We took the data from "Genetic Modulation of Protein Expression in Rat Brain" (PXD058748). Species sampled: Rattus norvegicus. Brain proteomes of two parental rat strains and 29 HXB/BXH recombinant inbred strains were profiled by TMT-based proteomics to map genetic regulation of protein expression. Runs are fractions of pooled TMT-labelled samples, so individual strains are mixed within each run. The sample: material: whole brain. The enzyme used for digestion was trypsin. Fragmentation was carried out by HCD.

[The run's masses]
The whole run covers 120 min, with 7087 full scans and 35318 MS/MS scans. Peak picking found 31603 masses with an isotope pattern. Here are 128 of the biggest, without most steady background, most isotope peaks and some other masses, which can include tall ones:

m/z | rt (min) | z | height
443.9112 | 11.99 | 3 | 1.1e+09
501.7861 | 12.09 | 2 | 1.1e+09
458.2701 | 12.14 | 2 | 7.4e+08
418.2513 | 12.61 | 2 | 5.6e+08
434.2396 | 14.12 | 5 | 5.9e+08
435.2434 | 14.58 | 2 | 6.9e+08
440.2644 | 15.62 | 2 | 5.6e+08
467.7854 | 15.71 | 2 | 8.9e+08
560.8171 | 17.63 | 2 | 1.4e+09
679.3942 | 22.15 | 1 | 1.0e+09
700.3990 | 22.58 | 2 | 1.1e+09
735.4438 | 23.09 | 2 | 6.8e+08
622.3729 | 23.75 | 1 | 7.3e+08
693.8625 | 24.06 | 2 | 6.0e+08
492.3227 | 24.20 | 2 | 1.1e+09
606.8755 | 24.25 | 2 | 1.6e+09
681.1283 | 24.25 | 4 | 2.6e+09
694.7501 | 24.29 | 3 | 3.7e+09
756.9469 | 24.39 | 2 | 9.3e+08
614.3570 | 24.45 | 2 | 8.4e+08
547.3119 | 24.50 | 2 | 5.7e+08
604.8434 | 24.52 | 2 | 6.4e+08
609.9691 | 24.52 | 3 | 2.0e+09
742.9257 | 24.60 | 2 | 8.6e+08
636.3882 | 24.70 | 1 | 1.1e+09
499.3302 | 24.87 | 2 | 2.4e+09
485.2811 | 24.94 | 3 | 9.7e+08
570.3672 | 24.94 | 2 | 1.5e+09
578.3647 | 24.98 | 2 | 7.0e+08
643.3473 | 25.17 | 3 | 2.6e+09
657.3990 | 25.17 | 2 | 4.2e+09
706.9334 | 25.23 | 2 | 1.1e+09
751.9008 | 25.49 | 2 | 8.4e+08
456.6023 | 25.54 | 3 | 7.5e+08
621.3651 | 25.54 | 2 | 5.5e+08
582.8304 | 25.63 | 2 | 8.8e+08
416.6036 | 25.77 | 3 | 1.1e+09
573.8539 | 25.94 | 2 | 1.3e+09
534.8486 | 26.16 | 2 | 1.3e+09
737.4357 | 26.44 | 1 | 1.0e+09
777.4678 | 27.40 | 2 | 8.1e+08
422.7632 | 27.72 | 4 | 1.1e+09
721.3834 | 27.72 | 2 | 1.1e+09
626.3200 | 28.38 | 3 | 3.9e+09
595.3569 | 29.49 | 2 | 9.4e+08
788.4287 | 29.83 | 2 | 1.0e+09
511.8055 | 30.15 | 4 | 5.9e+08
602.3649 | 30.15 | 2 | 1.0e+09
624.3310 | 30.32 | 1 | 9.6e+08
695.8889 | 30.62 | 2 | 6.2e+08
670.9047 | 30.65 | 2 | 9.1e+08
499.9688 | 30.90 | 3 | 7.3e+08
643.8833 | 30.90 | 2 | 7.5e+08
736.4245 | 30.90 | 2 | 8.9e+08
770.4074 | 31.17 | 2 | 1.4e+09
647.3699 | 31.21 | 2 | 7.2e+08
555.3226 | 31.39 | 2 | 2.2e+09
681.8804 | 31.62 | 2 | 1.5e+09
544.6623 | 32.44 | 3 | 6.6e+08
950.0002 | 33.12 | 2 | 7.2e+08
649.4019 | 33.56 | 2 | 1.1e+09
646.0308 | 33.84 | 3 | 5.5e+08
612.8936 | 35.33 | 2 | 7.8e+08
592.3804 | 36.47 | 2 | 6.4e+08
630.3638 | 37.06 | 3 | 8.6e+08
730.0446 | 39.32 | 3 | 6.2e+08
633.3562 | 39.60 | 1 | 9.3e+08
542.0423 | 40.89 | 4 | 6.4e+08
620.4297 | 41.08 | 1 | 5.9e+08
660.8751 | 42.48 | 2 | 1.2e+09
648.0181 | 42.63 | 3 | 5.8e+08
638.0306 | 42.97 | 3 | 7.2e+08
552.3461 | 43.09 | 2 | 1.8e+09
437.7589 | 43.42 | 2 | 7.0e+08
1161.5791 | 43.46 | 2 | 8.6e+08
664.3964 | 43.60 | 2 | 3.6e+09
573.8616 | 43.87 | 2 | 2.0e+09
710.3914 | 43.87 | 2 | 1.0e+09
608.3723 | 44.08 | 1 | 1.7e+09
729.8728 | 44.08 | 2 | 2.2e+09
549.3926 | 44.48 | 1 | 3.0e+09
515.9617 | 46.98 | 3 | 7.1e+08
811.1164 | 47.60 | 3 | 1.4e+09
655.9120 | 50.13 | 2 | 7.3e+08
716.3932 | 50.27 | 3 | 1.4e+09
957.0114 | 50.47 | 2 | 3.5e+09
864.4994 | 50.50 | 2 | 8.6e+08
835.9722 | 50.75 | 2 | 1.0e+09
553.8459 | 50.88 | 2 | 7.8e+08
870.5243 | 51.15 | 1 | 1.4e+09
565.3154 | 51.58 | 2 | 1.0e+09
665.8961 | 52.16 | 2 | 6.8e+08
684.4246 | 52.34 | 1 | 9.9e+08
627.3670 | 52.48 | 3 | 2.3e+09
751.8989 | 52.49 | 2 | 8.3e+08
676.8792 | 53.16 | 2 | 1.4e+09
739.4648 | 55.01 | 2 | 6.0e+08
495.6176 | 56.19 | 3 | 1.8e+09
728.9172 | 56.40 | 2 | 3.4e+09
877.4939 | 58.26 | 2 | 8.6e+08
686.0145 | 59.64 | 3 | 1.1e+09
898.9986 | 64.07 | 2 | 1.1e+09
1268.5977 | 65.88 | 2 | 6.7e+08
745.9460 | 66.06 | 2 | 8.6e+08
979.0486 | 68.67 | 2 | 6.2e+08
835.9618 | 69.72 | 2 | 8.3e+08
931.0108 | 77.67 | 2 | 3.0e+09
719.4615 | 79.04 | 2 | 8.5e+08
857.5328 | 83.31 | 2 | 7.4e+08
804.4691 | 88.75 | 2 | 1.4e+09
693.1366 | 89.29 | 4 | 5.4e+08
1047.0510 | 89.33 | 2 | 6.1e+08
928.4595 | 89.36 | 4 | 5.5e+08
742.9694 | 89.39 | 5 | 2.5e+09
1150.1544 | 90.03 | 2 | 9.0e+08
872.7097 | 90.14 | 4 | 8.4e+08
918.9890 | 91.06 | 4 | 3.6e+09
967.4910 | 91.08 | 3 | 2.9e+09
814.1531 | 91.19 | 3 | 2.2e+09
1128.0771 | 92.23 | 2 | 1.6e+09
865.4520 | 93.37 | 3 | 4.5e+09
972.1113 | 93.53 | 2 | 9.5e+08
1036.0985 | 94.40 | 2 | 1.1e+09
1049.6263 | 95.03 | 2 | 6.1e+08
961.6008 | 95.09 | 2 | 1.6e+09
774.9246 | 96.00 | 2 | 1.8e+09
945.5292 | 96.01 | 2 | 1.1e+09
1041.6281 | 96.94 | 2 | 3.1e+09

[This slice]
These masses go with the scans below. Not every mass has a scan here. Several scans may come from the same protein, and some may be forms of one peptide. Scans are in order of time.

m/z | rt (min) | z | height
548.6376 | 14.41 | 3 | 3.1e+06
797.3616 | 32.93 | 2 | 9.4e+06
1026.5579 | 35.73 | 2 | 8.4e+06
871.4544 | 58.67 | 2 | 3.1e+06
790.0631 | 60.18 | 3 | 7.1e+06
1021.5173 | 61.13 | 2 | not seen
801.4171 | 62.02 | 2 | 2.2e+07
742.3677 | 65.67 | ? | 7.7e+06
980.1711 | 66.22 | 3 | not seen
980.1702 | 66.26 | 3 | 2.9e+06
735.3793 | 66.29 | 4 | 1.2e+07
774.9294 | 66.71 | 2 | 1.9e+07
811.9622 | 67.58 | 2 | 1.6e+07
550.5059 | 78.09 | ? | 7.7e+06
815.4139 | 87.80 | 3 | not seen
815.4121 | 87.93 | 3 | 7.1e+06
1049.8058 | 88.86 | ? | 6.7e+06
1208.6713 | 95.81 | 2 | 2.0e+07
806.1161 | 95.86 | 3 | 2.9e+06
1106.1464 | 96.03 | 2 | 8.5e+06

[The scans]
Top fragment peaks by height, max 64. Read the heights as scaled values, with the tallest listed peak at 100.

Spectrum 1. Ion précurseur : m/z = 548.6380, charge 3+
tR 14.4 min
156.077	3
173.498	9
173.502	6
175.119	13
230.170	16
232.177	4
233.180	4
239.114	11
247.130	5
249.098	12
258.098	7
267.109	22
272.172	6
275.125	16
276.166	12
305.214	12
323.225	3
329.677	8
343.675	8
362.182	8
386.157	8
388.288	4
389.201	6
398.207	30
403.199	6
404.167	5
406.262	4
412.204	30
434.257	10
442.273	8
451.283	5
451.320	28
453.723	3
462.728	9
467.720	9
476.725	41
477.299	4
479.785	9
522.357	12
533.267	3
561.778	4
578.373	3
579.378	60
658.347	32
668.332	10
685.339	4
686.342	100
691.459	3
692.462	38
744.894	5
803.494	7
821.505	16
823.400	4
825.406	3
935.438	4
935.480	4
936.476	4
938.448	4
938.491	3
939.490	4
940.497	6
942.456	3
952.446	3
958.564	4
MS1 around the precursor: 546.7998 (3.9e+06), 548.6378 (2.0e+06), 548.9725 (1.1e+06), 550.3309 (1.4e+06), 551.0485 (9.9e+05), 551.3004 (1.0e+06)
First choice: (tmtpro)-EDHHEIGAK(tmtpro) (0.99)
Protein: Torsin-1A-interacting protein 2 (Tor1aip2, Q6P752)
What each peak is: 686.34 -> b3; 579.38 -> y3; 476.73 -> b5²⁺; 692.46 -> y4; 658.35 -> a3; 412.20 -> b4²⁺; 451.32 -> y1; 267.11 -> internal-HE; 821.51 -> y5; 275.13 -> internal-HH; 522.36 -> y2; 249.10 -> internal-HE-H2O; 305.21 -> whole tag; 239.11 -> internal-HE-CO; 668.33 -> b3-H2O; 434.26 -> b1; 467.72 -> b5-H2O²⁺; 479.79 -> y6²⁺; 343.68 -> b3²⁺; 386.16 -> internal-HHE-H2O; 803.49 -> y5-H2O; 403.20 -> b4-H2O²⁺; 404.17 -> internal-HHE; 247.13 -> internal-HH-CO; 561.78 -> b7²⁺; 406.26 -> a1; 823.40 -> b4; 958.56 -> y6; 533.27 -> b6²⁺; 952.45 -> b5

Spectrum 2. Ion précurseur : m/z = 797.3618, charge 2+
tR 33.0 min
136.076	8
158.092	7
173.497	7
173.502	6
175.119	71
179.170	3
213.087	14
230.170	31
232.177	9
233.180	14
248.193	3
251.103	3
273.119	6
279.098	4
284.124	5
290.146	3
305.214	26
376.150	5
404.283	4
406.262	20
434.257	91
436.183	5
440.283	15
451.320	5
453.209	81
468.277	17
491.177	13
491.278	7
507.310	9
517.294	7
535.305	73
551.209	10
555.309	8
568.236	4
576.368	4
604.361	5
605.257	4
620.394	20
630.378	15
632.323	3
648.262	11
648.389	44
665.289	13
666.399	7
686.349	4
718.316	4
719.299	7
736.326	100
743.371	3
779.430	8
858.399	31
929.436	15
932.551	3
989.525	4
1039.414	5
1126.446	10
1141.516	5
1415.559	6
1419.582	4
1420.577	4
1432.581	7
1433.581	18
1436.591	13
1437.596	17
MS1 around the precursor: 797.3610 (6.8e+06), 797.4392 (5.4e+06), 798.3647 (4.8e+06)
First choice: (tmtpro)-YSMGDAPDYDR (0.99)
Protein: Glutathione S-transferase Mu 2 (Gstm2, P08010)
What each peak is: 736.33 -> y6; 453.21 -> y3; 175.12 -> y1; 858.40 -> b5; 305.21 -> whole tag; 468.28 -> b1; 929.44 -> b6; 440.28 -> a1; 213.09 -> internal-PD; 665.29 -> y5; 491.18 -> internal-PDYD; 648.26 -> y5-NH3; 1126.45 -> y10; 551.21 -> y4-NH3; 136.08 -> Y immonium; 555.31 -> b2; 719.30 -> y6-NH3; 158.09 -> y1-NH3; 273.12 -> y2-NH3; 436.18 -> y3-NH3; 1039.41 -> y9; 1141.52 -> b8; 284.12 -> internal-DAP; 376.15 -> internal-PDY; 279.10 -> internal-DY; 718.32 -> y6-H2O; 568.24 -> y4; 686.35 -> b3; 290.15 -> y2; 251.10 -> internal-DY-CO; 743.37 -> b4

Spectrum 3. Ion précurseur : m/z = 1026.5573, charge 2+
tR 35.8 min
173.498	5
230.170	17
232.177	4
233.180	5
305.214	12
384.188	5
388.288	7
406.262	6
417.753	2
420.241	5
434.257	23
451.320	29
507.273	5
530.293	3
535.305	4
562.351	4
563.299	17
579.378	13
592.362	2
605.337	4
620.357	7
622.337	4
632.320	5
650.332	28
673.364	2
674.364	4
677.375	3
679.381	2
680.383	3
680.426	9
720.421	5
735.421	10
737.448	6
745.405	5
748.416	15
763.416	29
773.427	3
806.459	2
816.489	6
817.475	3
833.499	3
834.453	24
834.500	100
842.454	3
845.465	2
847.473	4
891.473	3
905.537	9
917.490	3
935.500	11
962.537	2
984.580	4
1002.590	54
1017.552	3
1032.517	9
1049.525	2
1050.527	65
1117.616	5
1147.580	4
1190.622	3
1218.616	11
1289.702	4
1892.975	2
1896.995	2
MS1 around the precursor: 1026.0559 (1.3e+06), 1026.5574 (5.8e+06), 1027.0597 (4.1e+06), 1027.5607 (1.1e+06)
First choice: (tmtpro)-EESLATDPAPGTQK(tmtpro) (0.99)
Protein: a variant or close relative of Paralemmin A kinase anchor protein (Pakap, A0A8I6A5A3)
What each peak is: 834.50 -> y5; 1050.53 -> b7; 1002.59 -> y7; 763.42 -> b4; 451.32 -> y1; 650.33 -> b3; 834.45 -> b5; 434.26 -> b1; 563.30 -> b2; 579.38 -> y2; 305.21 -> whole tag; 1218.62 -> b9; 935.50 -> b6; 735.42 -> a4; 1032.52 -> b7-H2O; 680.43 -> y3; 905.54 -> y6; 406.26 -> a1; 816.49 -> y5-H2O; 737.45 -> y4; 720.42 -> y4-NH3; 384.19 -> internal-PGTQ; 632.32 -> b3-H2O; 1117.62 -> y8; 1289.70 -> y10; 984.58 -> y7-H2O; 622.34 -> a3; 1147.58 -> b8; 562.35 -> y2-NH3; 535.31 -> a2; 917.49 -> b6-H2O; 1017.55 -> precursor-H2O²⁺; 817.48 -> y5-NH3; 1190.62 -> a9; 806.46 -> a5

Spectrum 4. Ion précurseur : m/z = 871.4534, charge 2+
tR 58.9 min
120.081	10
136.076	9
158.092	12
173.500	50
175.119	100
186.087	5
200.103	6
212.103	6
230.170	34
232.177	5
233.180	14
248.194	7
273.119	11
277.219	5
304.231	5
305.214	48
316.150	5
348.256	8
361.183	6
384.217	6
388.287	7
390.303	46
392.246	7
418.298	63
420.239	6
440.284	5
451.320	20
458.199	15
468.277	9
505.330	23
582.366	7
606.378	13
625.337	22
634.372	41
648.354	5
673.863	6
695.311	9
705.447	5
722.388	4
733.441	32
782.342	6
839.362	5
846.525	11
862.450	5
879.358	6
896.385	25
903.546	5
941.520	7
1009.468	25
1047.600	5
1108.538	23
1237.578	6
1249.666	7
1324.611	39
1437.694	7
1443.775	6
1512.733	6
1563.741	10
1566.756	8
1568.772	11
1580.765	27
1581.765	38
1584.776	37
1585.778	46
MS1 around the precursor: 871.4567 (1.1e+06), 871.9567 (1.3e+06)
First choice: (tmtpro)-ISEVLGGSGYNADR (0.99)
Protein: EFR3 homolog B (Efr3b, A0A8I5ZM57)
What each peak is: 175.12 -> y1; 418.30 -> b1; 305.21 -> whole tag; 390.30 -> a1; 634.37 -> b3; 1324.61 -> y13; 733.44 -> b4; 1009.47 -> y10; 896.39 -> y9; 1108.54 -> y11; 505.33 -> b2; 458.20 -> y4-NH3; 606.38 -> a3; 158.09 -> y1-NH3; 846.53 -> b5; 273.12 -> y2-NH3; 136.08 -> Y immonium; 695.31 -> y6; 1249.67 -> b10-H2O; 1237.58 -> y12; 782.34 -> y7; 361.18 -> y3; 879.36 -> y9-NH3; 186.09 -> internal-NA; 839.36 -> y8; 862.45 -> precursor-H2O²⁺; 705.45 -> a4; 903.55 -> b6; 1047.60 -> b8; 316.15 -> internal-SEV

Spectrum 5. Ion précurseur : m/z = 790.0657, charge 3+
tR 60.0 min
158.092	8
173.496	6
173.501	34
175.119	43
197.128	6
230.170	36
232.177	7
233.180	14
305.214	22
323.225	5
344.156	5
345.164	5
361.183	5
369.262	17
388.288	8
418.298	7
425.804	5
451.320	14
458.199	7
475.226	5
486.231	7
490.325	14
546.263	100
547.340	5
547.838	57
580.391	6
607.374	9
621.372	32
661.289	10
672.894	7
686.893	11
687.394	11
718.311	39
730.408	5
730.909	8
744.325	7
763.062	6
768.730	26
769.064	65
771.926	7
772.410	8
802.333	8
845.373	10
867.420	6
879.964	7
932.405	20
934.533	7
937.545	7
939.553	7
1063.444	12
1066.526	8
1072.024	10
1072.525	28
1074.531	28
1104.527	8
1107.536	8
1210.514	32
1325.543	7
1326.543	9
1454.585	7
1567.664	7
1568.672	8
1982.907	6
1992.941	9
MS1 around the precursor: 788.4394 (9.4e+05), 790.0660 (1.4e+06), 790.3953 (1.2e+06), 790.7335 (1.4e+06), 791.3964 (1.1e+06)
First choice: (tmtpro)-K(tmtpro)LEDFMSTM(ox)DANGER (0.98)
Protein: Spectrin beta chain, non-erythrocytic 2 (Sptbn2, Q9QWN8)
What each peak is: 546.26 -> y5; 769.06 -> precursor-CH4SO³⁺ isotope; 547.84 -> b4²⁺; 175.12 -> y1; 621.37 -> b5²⁺; 1210.51 -> y11-CH4SO; 768.73 -> precursor-CH4SO³⁺; 305.21 -> whole tag; 932.41 -> y9-CH4SO; 369.26 -> b1²⁺; 490.33 -> b3²⁺; 1063.44 -> y10-CH4SO; 687.39 -> b6²⁺ isotope; 686.89 -> b6²⁺; 845.37 -> y8-CH4SO; 661.29 -> y6; 1326.54 -> y12-CH4SO isotope; 158.09 -> y1-NH3; 1568.67 -> y14-CH4SO isotope; 730.91 -> b7²⁺ isotope; 771.93 -> b8-H2O²⁺; 1454.59 -> y13-CH4SO; 744.33 -> y7-CH4SO; 458.20 -> y4-NH3; 1325.54 -> y12-CH4SO; 1567.66 -> y14-CH4SO; 730.41 -> b7²⁺; 425.80 -> b2²⁺; 361.18 -> y3; 475.23 -> y4; 344.16 -> y3-NH3

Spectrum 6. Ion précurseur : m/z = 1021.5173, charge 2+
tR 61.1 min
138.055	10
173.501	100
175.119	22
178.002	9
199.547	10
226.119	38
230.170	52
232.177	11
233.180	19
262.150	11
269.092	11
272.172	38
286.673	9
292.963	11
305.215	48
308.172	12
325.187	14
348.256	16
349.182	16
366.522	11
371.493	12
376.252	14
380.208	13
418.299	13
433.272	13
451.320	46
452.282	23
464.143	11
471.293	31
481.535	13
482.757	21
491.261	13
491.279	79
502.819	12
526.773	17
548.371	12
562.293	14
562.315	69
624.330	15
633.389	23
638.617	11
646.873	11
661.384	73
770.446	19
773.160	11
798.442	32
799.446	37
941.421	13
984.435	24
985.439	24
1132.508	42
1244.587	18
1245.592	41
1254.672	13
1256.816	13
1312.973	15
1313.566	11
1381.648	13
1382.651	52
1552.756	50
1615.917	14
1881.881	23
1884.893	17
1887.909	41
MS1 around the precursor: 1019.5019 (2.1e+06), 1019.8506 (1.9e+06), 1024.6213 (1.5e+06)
First choice: (tmtpro)-ADAVHLFSGSQFESSR (0.99)
Protein: ADAM metallopeptidase domain 22 (Adam22, A0A8I5Y6E8)
What each peak is: 491.28 -> b2; 661.38 -> b4; 562.32 -> b3; 305.22 -> whole tag; 798.44 -> b5; 985.44 -> y9 isotope; 984.44 -> y9; 633.39 -> a4; 175.12 -> y1; 770.45 -> a5; 1244.59 -> y11; 349.18 -> y3; 348.26 -> a1; 376.25 -> b1; 1381.65 -> y12; 308.17 -> internal-AVH; 262.15 -> y2

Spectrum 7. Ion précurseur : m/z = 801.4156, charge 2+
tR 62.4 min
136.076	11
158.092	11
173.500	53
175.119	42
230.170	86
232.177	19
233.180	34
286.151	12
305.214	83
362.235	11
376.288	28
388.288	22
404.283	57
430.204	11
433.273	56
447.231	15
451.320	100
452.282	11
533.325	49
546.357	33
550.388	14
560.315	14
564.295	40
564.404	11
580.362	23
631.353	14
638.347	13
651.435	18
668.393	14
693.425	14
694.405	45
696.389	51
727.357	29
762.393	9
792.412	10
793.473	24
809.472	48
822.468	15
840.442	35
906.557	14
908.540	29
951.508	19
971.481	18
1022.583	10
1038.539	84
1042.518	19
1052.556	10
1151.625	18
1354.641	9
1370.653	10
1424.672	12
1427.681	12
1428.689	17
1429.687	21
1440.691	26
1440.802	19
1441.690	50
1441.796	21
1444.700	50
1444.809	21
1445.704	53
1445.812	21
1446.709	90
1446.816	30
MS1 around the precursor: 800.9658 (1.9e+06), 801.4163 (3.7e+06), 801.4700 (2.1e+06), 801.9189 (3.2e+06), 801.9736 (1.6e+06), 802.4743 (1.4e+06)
First choice: (tmtpro)-GSDYLMALGSQR (0.99)
Protein: Pyridoxal kinase (Pdxk, O35331)
What each peak is: 1038.54 -> y9; 305.21 -> whole tag; 175.12 -> y1; 564.30 -> b3; 840.44 -> b5; 727.36 -> b4; 1042.52 -> b7; 971.48 -> b6; 447.23 -> y4; 631.35 -> y6; 560.32 -> y5; 286.15 -> y2-NH3; 430.20 -> y4-NH3; 362.24 -> b1; 136.08 -> Y immonium; 158.09 -> y1-NH3; 792.41 -> precursor-H2O²⁺; 762.39 -> y7

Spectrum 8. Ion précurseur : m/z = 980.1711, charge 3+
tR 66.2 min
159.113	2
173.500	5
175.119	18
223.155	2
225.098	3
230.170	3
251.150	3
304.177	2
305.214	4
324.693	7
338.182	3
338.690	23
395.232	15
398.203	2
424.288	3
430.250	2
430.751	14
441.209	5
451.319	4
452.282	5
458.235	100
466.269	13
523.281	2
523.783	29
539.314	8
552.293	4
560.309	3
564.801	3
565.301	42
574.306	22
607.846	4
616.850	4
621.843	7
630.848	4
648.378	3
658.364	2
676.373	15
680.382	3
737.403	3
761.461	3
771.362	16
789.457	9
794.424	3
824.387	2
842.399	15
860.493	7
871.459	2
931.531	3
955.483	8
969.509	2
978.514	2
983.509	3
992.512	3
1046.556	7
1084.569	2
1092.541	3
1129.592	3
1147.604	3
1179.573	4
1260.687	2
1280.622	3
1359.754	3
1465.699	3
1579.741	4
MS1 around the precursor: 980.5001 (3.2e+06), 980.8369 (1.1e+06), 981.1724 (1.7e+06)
First choice: (tmtpro)-FSHLAADTIVNGGATSHLAPTDPADR (0.99)
Protein: Huntingtin-interacting protein 1-related protein (Hip1r, Q99PW9)
What each peak is: 458.24 -> y4; 565.30 -> b8-H2O²⁺; 523.78 -> b7²⁺; 338.69 -> b3²⁺; 574.31 -> b8²⁺; 175.12 -> y1; 771.36 -> y7; 842.40 -> y8; 676.37 -> b3; 395.23 -> b4²⁺; 430.75 -> b5²⁺; 466.27 -> b6²⁺; 789.46 -> b4; 955.48 -> y9; 539.31 -> b2; 1046.56 -> b7; 621.84 -> b9-H2O²⁺; 860.49 -> b5; 441.21 -> y4-NH3; 452.28 -> b1; 1179.57 -> y11; 630.85 -> b9²⁺; 305.21 -> whole tag; 1579.74 -> y16; 225.10 -> internal-SH; 931.53 -> b6; 1359.75 -> b10; 1280.62 -> y12; 648.38 -> a3; 251.15 -> internal-HL; 1465.70 -> y15; 761.46 -> a4; 1129.59 -> b8-H2O; 680.38 -> b10²⁺; 737.40 -> b11²⁺; 992.51 -> b17²⁺; 338.18 -> internal-SHL; 1147.60 -> b8; 983.51 -> b17-H2O²⁺; 794.42 -> b13²⁺; 424.29 -> a1; 1092.54 -> y10; 658.36 -> b3-H2O; 1260.69 -> b9; 1084.57 -> b19²⁺; 871.46 -> b15-H2O²⁺; 223.16 -> internal-HL-CO; 824.39 -> y8-H2O

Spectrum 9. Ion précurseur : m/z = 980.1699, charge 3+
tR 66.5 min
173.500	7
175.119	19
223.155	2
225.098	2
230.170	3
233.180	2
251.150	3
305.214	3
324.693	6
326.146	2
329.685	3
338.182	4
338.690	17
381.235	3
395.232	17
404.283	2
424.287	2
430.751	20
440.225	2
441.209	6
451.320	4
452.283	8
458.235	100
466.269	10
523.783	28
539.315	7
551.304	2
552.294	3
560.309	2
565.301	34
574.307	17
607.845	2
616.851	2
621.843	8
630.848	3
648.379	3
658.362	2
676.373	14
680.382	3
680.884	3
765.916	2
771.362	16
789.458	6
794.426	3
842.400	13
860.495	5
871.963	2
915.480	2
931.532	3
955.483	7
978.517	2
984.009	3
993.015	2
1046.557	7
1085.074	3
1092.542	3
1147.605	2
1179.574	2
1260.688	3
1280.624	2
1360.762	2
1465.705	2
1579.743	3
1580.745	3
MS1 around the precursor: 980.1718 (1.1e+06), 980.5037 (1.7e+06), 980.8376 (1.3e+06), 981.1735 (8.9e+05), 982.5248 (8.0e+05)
The same precursor as scan 8 and at about the same time. Shared peaks include scan 8's y7, y8, y9, y10, y11, y12, y15 and y16.
First choice: (tmtpro)-FSHLAADTIVNGGATSHLAPTDPADR (0.99)
Protein: Huntingtin-interacting protein 1-related protein (Hip1r, Q99PW9)
What each peak is: 458.24 -> y4; 565.30 -> b8-H2O²⁺; 523.78 -> b7²⁺; 430.75 -> b5²⁺; 175.12 -> y1; 395.23 -> b4²⁺; 574.31 -> b8²⁺; 338.69 -> b3²⁺; 771.36 -> y7; 676.37 -> b3; 842.40 -> y8; 466.27 -> b6²⁺; 452.28 -> b1; 621.84 -> b9-H2O²⁺; 539.32 -> b2; 955.48 -> y9; 1046.56 -> b7; 789.46 -> b4; 441.21 -> y4-NH3; 860.50 -> b5; 338.18 -> internal-SHL; 1580.75 -> y16 isotope; 630.85 -> b9²⁺; 305.21 -> whole tag; 329.69 -> b3-H2O²⁺; 680.88 -> b10²⁺ isotope; 794.43 -> b13²⁺; 648.38 -> a3; 1092.54 -> y10; 931.53 -> b6; 680.38 -> b10²⁺; 251.15 -> internal-HL; 1260.69 -> b9; 984.01 -> b17-NH3²⁺; 1579.74 -> y16; 1465.71 -> y15; 223.16 -> internal-HL-CO; 658.36 -> b3-H2O; 225.10 -> internal-SH; 1147.61 -> b8; 326.15 -> internal-TSH; 424.29 -> a1; 1280.62 -> y12; 440.23 -> y4-H2O; 1179.57 -> y11; 765.92 -> b12²⁺

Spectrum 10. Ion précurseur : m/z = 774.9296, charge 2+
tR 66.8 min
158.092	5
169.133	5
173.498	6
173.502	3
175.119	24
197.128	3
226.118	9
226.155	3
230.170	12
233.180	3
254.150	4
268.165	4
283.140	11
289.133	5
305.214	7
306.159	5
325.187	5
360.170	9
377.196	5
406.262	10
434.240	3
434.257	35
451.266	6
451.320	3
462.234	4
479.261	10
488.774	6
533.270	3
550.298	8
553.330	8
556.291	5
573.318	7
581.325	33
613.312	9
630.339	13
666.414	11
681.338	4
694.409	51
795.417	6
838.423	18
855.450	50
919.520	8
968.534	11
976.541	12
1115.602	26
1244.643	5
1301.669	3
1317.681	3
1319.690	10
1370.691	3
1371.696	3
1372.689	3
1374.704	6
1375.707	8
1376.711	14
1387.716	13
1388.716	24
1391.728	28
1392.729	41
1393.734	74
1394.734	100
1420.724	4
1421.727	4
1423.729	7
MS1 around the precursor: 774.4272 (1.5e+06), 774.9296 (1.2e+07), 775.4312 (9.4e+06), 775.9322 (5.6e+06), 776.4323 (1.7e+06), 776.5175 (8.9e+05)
First choice: (tmtpro)-EFLPQGPVAMR (0.99)
Protein: Methylglutaconyl-CoA hydratase, mitochondrial (Auh, F1LU71)
What each peak is: 694.41 -> b3; 855.45 -> y8; 434.26 -> b1; 581.33 -> b2; 1115.60 -> y10; 175.12 -> y1; 838.42 -> y8-NH3; 630.34 -> y6; 976.54 -> b6; 968.53 -> y9; 666.41 -> a3; 283.14 -> internal-PQG; 479.26 -> internal-PQGPV; 406.26 -> a1; 613.31 -> y6-NH3; 360.17 -> y3-NH3; 226.12 -> internal-PQ; 550.30 -> internal-PQGPVA; 919.52 -> b5; 553.33 -> a2; 305.21 -> whole tag; 573.32 -> y5; 325.19 -> internal-GPVA; 289.13 -> y2-NH3; 158.09 -> y1-NH3; 377.20 -> y3; 306.16 -> y2; 556.29 -> y5-NH3; 169.13 -> internal-PV-CO; 254.15 -> internal-GPV; 268.17 -> internal-PVA; 197.13 -> internal-PV

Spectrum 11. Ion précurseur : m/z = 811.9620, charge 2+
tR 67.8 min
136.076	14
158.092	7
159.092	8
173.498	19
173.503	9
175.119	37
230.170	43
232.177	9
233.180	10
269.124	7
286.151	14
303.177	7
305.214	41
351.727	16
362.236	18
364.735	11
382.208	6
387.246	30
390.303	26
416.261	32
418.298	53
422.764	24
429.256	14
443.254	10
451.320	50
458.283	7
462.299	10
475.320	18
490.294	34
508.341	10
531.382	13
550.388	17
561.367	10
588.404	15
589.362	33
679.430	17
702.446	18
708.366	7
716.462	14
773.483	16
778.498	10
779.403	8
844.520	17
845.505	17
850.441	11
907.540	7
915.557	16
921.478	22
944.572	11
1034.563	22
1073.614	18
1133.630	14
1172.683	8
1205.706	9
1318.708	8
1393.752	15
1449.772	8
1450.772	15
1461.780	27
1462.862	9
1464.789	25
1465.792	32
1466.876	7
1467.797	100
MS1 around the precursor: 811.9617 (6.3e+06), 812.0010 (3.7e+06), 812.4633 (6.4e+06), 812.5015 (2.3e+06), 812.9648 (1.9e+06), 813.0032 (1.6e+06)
First choice: (tmtpro)-GQVLAAAYELQR (0.99)
Protein: Spectrin beta chain, non-erythrocytic 2 (Sptbn2, Q9QWN8)
What each peak is: 305.21 -> whole tag; 175.12 -> y1; 490.29 -> b2; 589.36 -> b3; 416.26 -> y3; 921.48 -> y8; 1034.56 -> y9; 702.45 -> b4; 362.24 -> b1; 844.52 -> b6; 915.56 -> b7; 773.48 -> b5; 136.08 -> Y immonium; 286.15 -> y2-NH3; 1133.63 -> y10; 850.44 -> y7; 561.37 -> a3; 462.30 -> a2; 779.40 -> y6; 708.37 -> y5; 158.09 -> y1-NH3; 303.18 -> y2
Probably co-isolated: (tmtpro)-IGLQEVEVK(tmtpro), 2+, precursor 812.00. Ions: 451.32 -> y1; 475.32 -> b2; 550.39 -> y2; 588.40 -> b3; 679.43 -> y3; 716.46 -> b4; 778.50 -> y4; 845.51 -> b5; 907.54 -> y5; 944.57 -> b6; 1073.61 -> b7; 1172.68 -> b8; 1205.71 -> y8

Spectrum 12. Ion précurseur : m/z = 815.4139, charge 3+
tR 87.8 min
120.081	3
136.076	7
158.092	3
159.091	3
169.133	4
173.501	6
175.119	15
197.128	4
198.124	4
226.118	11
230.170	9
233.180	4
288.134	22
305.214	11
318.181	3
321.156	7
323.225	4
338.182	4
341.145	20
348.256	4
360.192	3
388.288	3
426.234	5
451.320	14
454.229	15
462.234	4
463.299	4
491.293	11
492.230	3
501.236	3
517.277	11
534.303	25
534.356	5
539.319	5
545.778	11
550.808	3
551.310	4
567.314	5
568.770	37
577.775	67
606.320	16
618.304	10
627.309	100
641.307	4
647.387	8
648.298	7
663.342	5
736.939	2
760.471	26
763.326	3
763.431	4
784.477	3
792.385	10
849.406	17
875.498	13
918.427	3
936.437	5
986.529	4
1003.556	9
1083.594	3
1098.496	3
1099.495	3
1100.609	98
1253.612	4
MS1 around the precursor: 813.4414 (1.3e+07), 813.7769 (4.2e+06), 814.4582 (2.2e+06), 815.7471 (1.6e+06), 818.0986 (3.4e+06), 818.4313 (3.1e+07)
First choice: (tmtpro)-WNGEGSM(ox)YVPQDLLPVYR (0.99)
Protein: Pyridoxal kinase (Pdxk, O35331)
What each peak is: 1100.61 -> y9; 760.47 -> y6; 534.30 -> y4; 341.15 -> internal-PQD; 454.23 -> internal-PQDL; 175.12 -> y1; 875.50 -> y7; 517.28 -> y4-NH3; 491.29 -> b1; 305.21 -> whole tag; 1003.56 -> y8; 647.39 -> y5; 136.08 -> Y immonium; 321.16 -> y2-NH3; 567.31 -> internal-PQDLL; 986.53 -> y8-NH3; 338.18 -> y2; 463.30 -> a1; 360.19 -> internal-YVP; 158.09 -> y1-NH3; 159.09 -> W immonium; 550.81 -> y9²⁺; 918.43 -> b6-NH3

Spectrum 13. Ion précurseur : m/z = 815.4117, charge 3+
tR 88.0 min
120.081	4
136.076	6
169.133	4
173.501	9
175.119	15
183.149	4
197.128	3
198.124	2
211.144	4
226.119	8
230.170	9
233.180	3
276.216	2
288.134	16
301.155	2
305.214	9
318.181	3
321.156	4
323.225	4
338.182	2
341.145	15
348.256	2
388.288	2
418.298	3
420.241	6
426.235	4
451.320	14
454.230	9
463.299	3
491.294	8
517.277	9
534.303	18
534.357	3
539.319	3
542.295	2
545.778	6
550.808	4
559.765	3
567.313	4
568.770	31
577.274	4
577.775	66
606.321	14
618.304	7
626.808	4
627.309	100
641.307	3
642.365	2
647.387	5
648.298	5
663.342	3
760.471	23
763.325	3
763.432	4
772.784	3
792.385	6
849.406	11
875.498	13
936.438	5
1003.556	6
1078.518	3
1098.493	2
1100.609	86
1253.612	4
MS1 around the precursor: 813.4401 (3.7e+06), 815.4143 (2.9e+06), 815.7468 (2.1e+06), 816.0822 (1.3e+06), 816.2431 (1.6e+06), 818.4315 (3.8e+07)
Same precursor as scan 12 and at about the same time. The peaks in common include scan 12's y2, y4, y5, y6, y7, y8, y9 and y9²⁺.
First choice: (tmtpro)-WNGEGSM(ox)YVPQDLLPVYR (0.99)
Protein: Pyridoxal kinase (Pdxk, O35331)
What each peak is: 1100.61 -> y9; 760.47 -> y6; 534.30 -> y4; 341.15 -> internal-PQD; 175.12 -> y1; 875.50 -> y7; 305.21 -> whole tag; 454.23 -> internal-PQDL; 517.28 -> y4-NH3; 491.29 -> b1; 136.08 -> Y immonium; 1003.56 -> y8; 647.39 -> y5; 567.31 -> internal-PQDLL; 550.81 -> y9²⁺; 321.16 -> y2-NH3; 463.30 -> a1; 542.30 -> y9-NH3²⁺; 338.18 -> y2

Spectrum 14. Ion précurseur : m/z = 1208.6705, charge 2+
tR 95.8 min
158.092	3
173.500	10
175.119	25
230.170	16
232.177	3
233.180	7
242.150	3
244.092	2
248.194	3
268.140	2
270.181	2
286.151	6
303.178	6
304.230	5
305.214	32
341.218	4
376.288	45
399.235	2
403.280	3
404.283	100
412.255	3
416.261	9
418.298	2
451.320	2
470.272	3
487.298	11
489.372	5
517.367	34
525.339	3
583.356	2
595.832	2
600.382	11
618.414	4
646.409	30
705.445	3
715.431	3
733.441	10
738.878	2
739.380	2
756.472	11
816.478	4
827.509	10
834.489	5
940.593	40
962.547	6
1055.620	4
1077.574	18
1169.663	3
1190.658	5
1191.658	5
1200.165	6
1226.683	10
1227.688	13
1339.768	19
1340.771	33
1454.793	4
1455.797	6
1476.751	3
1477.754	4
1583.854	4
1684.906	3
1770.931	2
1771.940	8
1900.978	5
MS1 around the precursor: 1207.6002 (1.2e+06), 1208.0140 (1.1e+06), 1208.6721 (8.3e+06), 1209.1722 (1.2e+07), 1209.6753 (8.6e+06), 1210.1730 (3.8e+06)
First choice: (tmtpro)-VIESTQDLGNDLAGVLALQR (0.99)
Protein: Spectrin beta chain, non-erythrocytic 2 (Sptbn2, Q9QWN8)
What each peak is: 404.28 -> b1; 376.29 -> a1; 940.59 -> y9; 517.37 -> b2; 305.21 -> whole tag; 646.41 -> b3; 175.12 -> y1; 1339.77 -> y13; 1077.57 -> b7; 1227.69 -> y12 isotope; 756.47 -> y7; 487.30 -> y4; 600.38 -> y5; 733.44 -> b4; 827.51 -> y8; 1226.68 -> y12; 416.26 -> y3; 962.55 -> b6; 286.15 -> y2-NH3; 303.18 -> y2; 1200.17 -> precursor-NH3²⁺; 1455.80 -> y14 isotope; 834.49 -> b5; 489.37 -> a2; 1191.66 -> b8 isotope; 1190.66 -> b8; 1055.62 -> y10; 1477.75 -> b11 isotope; 1454.79 -> y14; 618.41 -> a3; 816.48 -> b5-H2O; 341.22 -> internal-LAGV; 242.15 -> internal-LQ; 470.27 -> y4-NH3; 1476.75 -> b11; 715.43 -> b4-H2O; 1169.66 -> y11; 158.09 -> y1-NH3; 705.45 -> a4; 1770.93 -> y17; 270.18 -> internal-GVL; 399.24 -> y3-NH3; 244.09 -> internal-QD; 583.36 -> y5-NH3

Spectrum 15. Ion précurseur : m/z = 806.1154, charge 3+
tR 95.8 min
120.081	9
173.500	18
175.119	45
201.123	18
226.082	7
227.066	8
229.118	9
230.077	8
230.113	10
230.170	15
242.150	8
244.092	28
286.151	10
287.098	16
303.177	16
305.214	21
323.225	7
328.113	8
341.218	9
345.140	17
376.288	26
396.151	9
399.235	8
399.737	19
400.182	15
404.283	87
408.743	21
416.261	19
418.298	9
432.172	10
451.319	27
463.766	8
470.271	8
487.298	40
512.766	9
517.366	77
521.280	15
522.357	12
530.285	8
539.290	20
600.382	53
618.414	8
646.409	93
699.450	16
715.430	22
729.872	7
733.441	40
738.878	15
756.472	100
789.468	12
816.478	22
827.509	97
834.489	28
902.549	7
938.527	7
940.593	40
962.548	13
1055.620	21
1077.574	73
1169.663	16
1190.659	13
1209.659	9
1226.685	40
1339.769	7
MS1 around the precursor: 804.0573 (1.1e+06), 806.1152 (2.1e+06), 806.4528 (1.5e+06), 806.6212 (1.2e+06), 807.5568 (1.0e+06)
The same neutral mass as scan 14, at another charge and at about the same time. Recurring here: that scan's y5, y7, y8, y9, y10, y11, y12 and y13.
First choice: (tmtpro)-VIESTQDLGNDLAGVLALQR (0.99)
Protein: Spectrin beta chain, non-erythrocytic 2 (Sptbn2, Q9QWN8)
What each peak is: 756.47 -> y7; 827.51 -> y8; 646.41 -> b3; 404.28 -> b1; 517.37 -> b2; 1077.57 -> b7; 600.38 -> y5; 175.12 -> y1; 940.59 -> y9; 1226.69 -> y12; 487.30 -> y4; 733.44 -> b4; 834.49 -> b5; 244.09 -> internal-QD; 376.29 -> a1; 816.48 -> b5-H2O; 715.43 -> b4-H2O; 305.21 -> whole tag; 1055.62 -> y10; 416.26 -> y3; 201.12 -> internal-DL-CO; 345.14 -> internal-TQD; 303.18 -> y2; 699.45 -> y6; 1169.66 -> y11; 287.10 -> internal-GND; 400.18 -> internal-DLGN; 962.55 -> b6; 1190.66 -> b8; 230.11 -> internal-TQ; 432.17 -> internal-STQD; 286.15 -> y2-NH3; 1209.66 -> y12-NH3; 229.12 -> internal-DL; 341.22 -> internal-LAGV; 230.08 -> internal-ND; 242.15 -> internal-LQ; 399.24 -> y3-NH3; 618.41 -> a3; 470.27 -> y4-NH3; 1339.77 -> y13

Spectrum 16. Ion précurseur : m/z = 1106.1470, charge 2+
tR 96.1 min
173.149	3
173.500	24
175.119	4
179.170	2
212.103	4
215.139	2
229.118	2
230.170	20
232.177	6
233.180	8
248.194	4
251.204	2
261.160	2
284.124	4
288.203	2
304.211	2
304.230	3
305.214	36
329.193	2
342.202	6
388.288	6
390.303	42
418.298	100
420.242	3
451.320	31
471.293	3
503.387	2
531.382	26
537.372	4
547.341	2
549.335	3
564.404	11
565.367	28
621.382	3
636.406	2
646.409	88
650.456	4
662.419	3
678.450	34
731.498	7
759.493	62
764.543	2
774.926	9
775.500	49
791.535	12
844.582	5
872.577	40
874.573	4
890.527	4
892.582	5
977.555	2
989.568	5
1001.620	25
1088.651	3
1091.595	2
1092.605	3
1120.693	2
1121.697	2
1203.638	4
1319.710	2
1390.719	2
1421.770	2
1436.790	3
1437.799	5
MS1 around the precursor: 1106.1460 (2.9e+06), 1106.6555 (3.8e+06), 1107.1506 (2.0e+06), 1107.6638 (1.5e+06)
First choice: (tmtpro)-IFLITLDNSDPNLK(tmtpro) (0.99)
Protein: Ubiquitin conjugation factor E4 A (Ube4a, Q6P7A2)
What each peak is: 418.30 -> b1; 775.50 -> y4; 390.30 -> a1; 305.21 -> whole tag; 678.45 -> b3; 451.32 -> y1; 565.37 -> b2; 791.54 -> b4; 564.40 -> y2; 892.58 -> b5; 1437.80 -> b10 isotope; 874.57 -> b5-H2O; 212.10 -> internal-PN; 890.53 -> y5; 650.46 -> a3; 537.37 -> a2; 1436.79 -> b10; 1092.61 -> y7 isotope; 1091.60 -> y7; 1121.70 -> b7 isotope; 1120.69 -> b7; 215.14 -> internal-IT; 977.56 -> y6; 229.12 -> internal-LD; 1319.71 -> y9; 261.16 -> internal-FL

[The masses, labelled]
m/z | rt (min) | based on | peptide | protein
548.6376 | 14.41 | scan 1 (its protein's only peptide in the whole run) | (tmtpro)-EDHHEIGAK(tmtpro) | Tor1aip2 (rests on one peptide)
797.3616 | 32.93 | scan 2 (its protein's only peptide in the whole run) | (tmtpro)-YSMGDAPDYDR | Gstm2 (rests on one peptide)
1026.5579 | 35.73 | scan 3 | (tmtpro)-EESLATDPAPGTQK(tmtpro) | a variant or close relative of Pakap
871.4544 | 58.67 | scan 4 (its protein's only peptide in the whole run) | (tmtpro)-ISEVLGGSGYNADR | Efr3b (rests on one peptide)
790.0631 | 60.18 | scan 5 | (tmtpro)-K(tmtpro)LEDFMSTM(ox)DANGER | Sptbn2
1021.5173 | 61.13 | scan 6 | (tmtpro)-ADAVHLFSGSQFESSR | Adam22
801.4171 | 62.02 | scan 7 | (tmtpro)-GSDYLMALGSQR | Pdxk
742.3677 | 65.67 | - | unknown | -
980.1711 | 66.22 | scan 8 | (tmtpro)-FSHLAADTIVNGGATSHLAPTDPADR | Hip1r
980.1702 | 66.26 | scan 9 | (tmtpro)-FSHLAADTIVNGGATSHLAPTDPADR | Hip1r
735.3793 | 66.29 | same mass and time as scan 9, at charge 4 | (tmtpro)-FSHLAADTIVNGGATSHLAPTDPADR | Hip1r
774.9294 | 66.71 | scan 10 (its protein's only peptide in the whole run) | (tmtpro)-EFLPQGPVAMR | Auh (rests on one peptide)
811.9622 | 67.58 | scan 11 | (tmtpro)-GQVLAAAYELQR | Sptbn2
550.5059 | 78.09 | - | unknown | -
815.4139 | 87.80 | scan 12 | (tmtpro)-WNGEGSM(ox)YVPQDLLPVYR | Pdxk
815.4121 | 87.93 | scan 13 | (tmtpro)-WNGEGSM(ox)YVPQDLLPVYR | Pdxk
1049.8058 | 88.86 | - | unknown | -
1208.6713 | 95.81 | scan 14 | (tmtpro)-VIESTQDLGNDLAGVLALQR | Sptbn2
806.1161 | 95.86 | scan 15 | (tmtpro)-VIESTQDLGNDLAGVLALQR | Sptbn2
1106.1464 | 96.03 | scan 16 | (tmtpro)-IFLITLDNSDPNLK(tmtpro) | Ube4a

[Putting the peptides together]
- Scans 5, 11, 14 and 15: 3 peptides of Spectrin beta chain, non-erythrocytic 2 (Sptbn2, Q9QWN8). These scans cover residues 980-999, 1213-1227 and 1794-1805 of its 2388 residues.
- Scans 7, 12 and 13: 2 peptides of Pyridoxal kinase (Pdxk, O35331). These scans cover residues 120-137 and 195-206 of its 312 residues.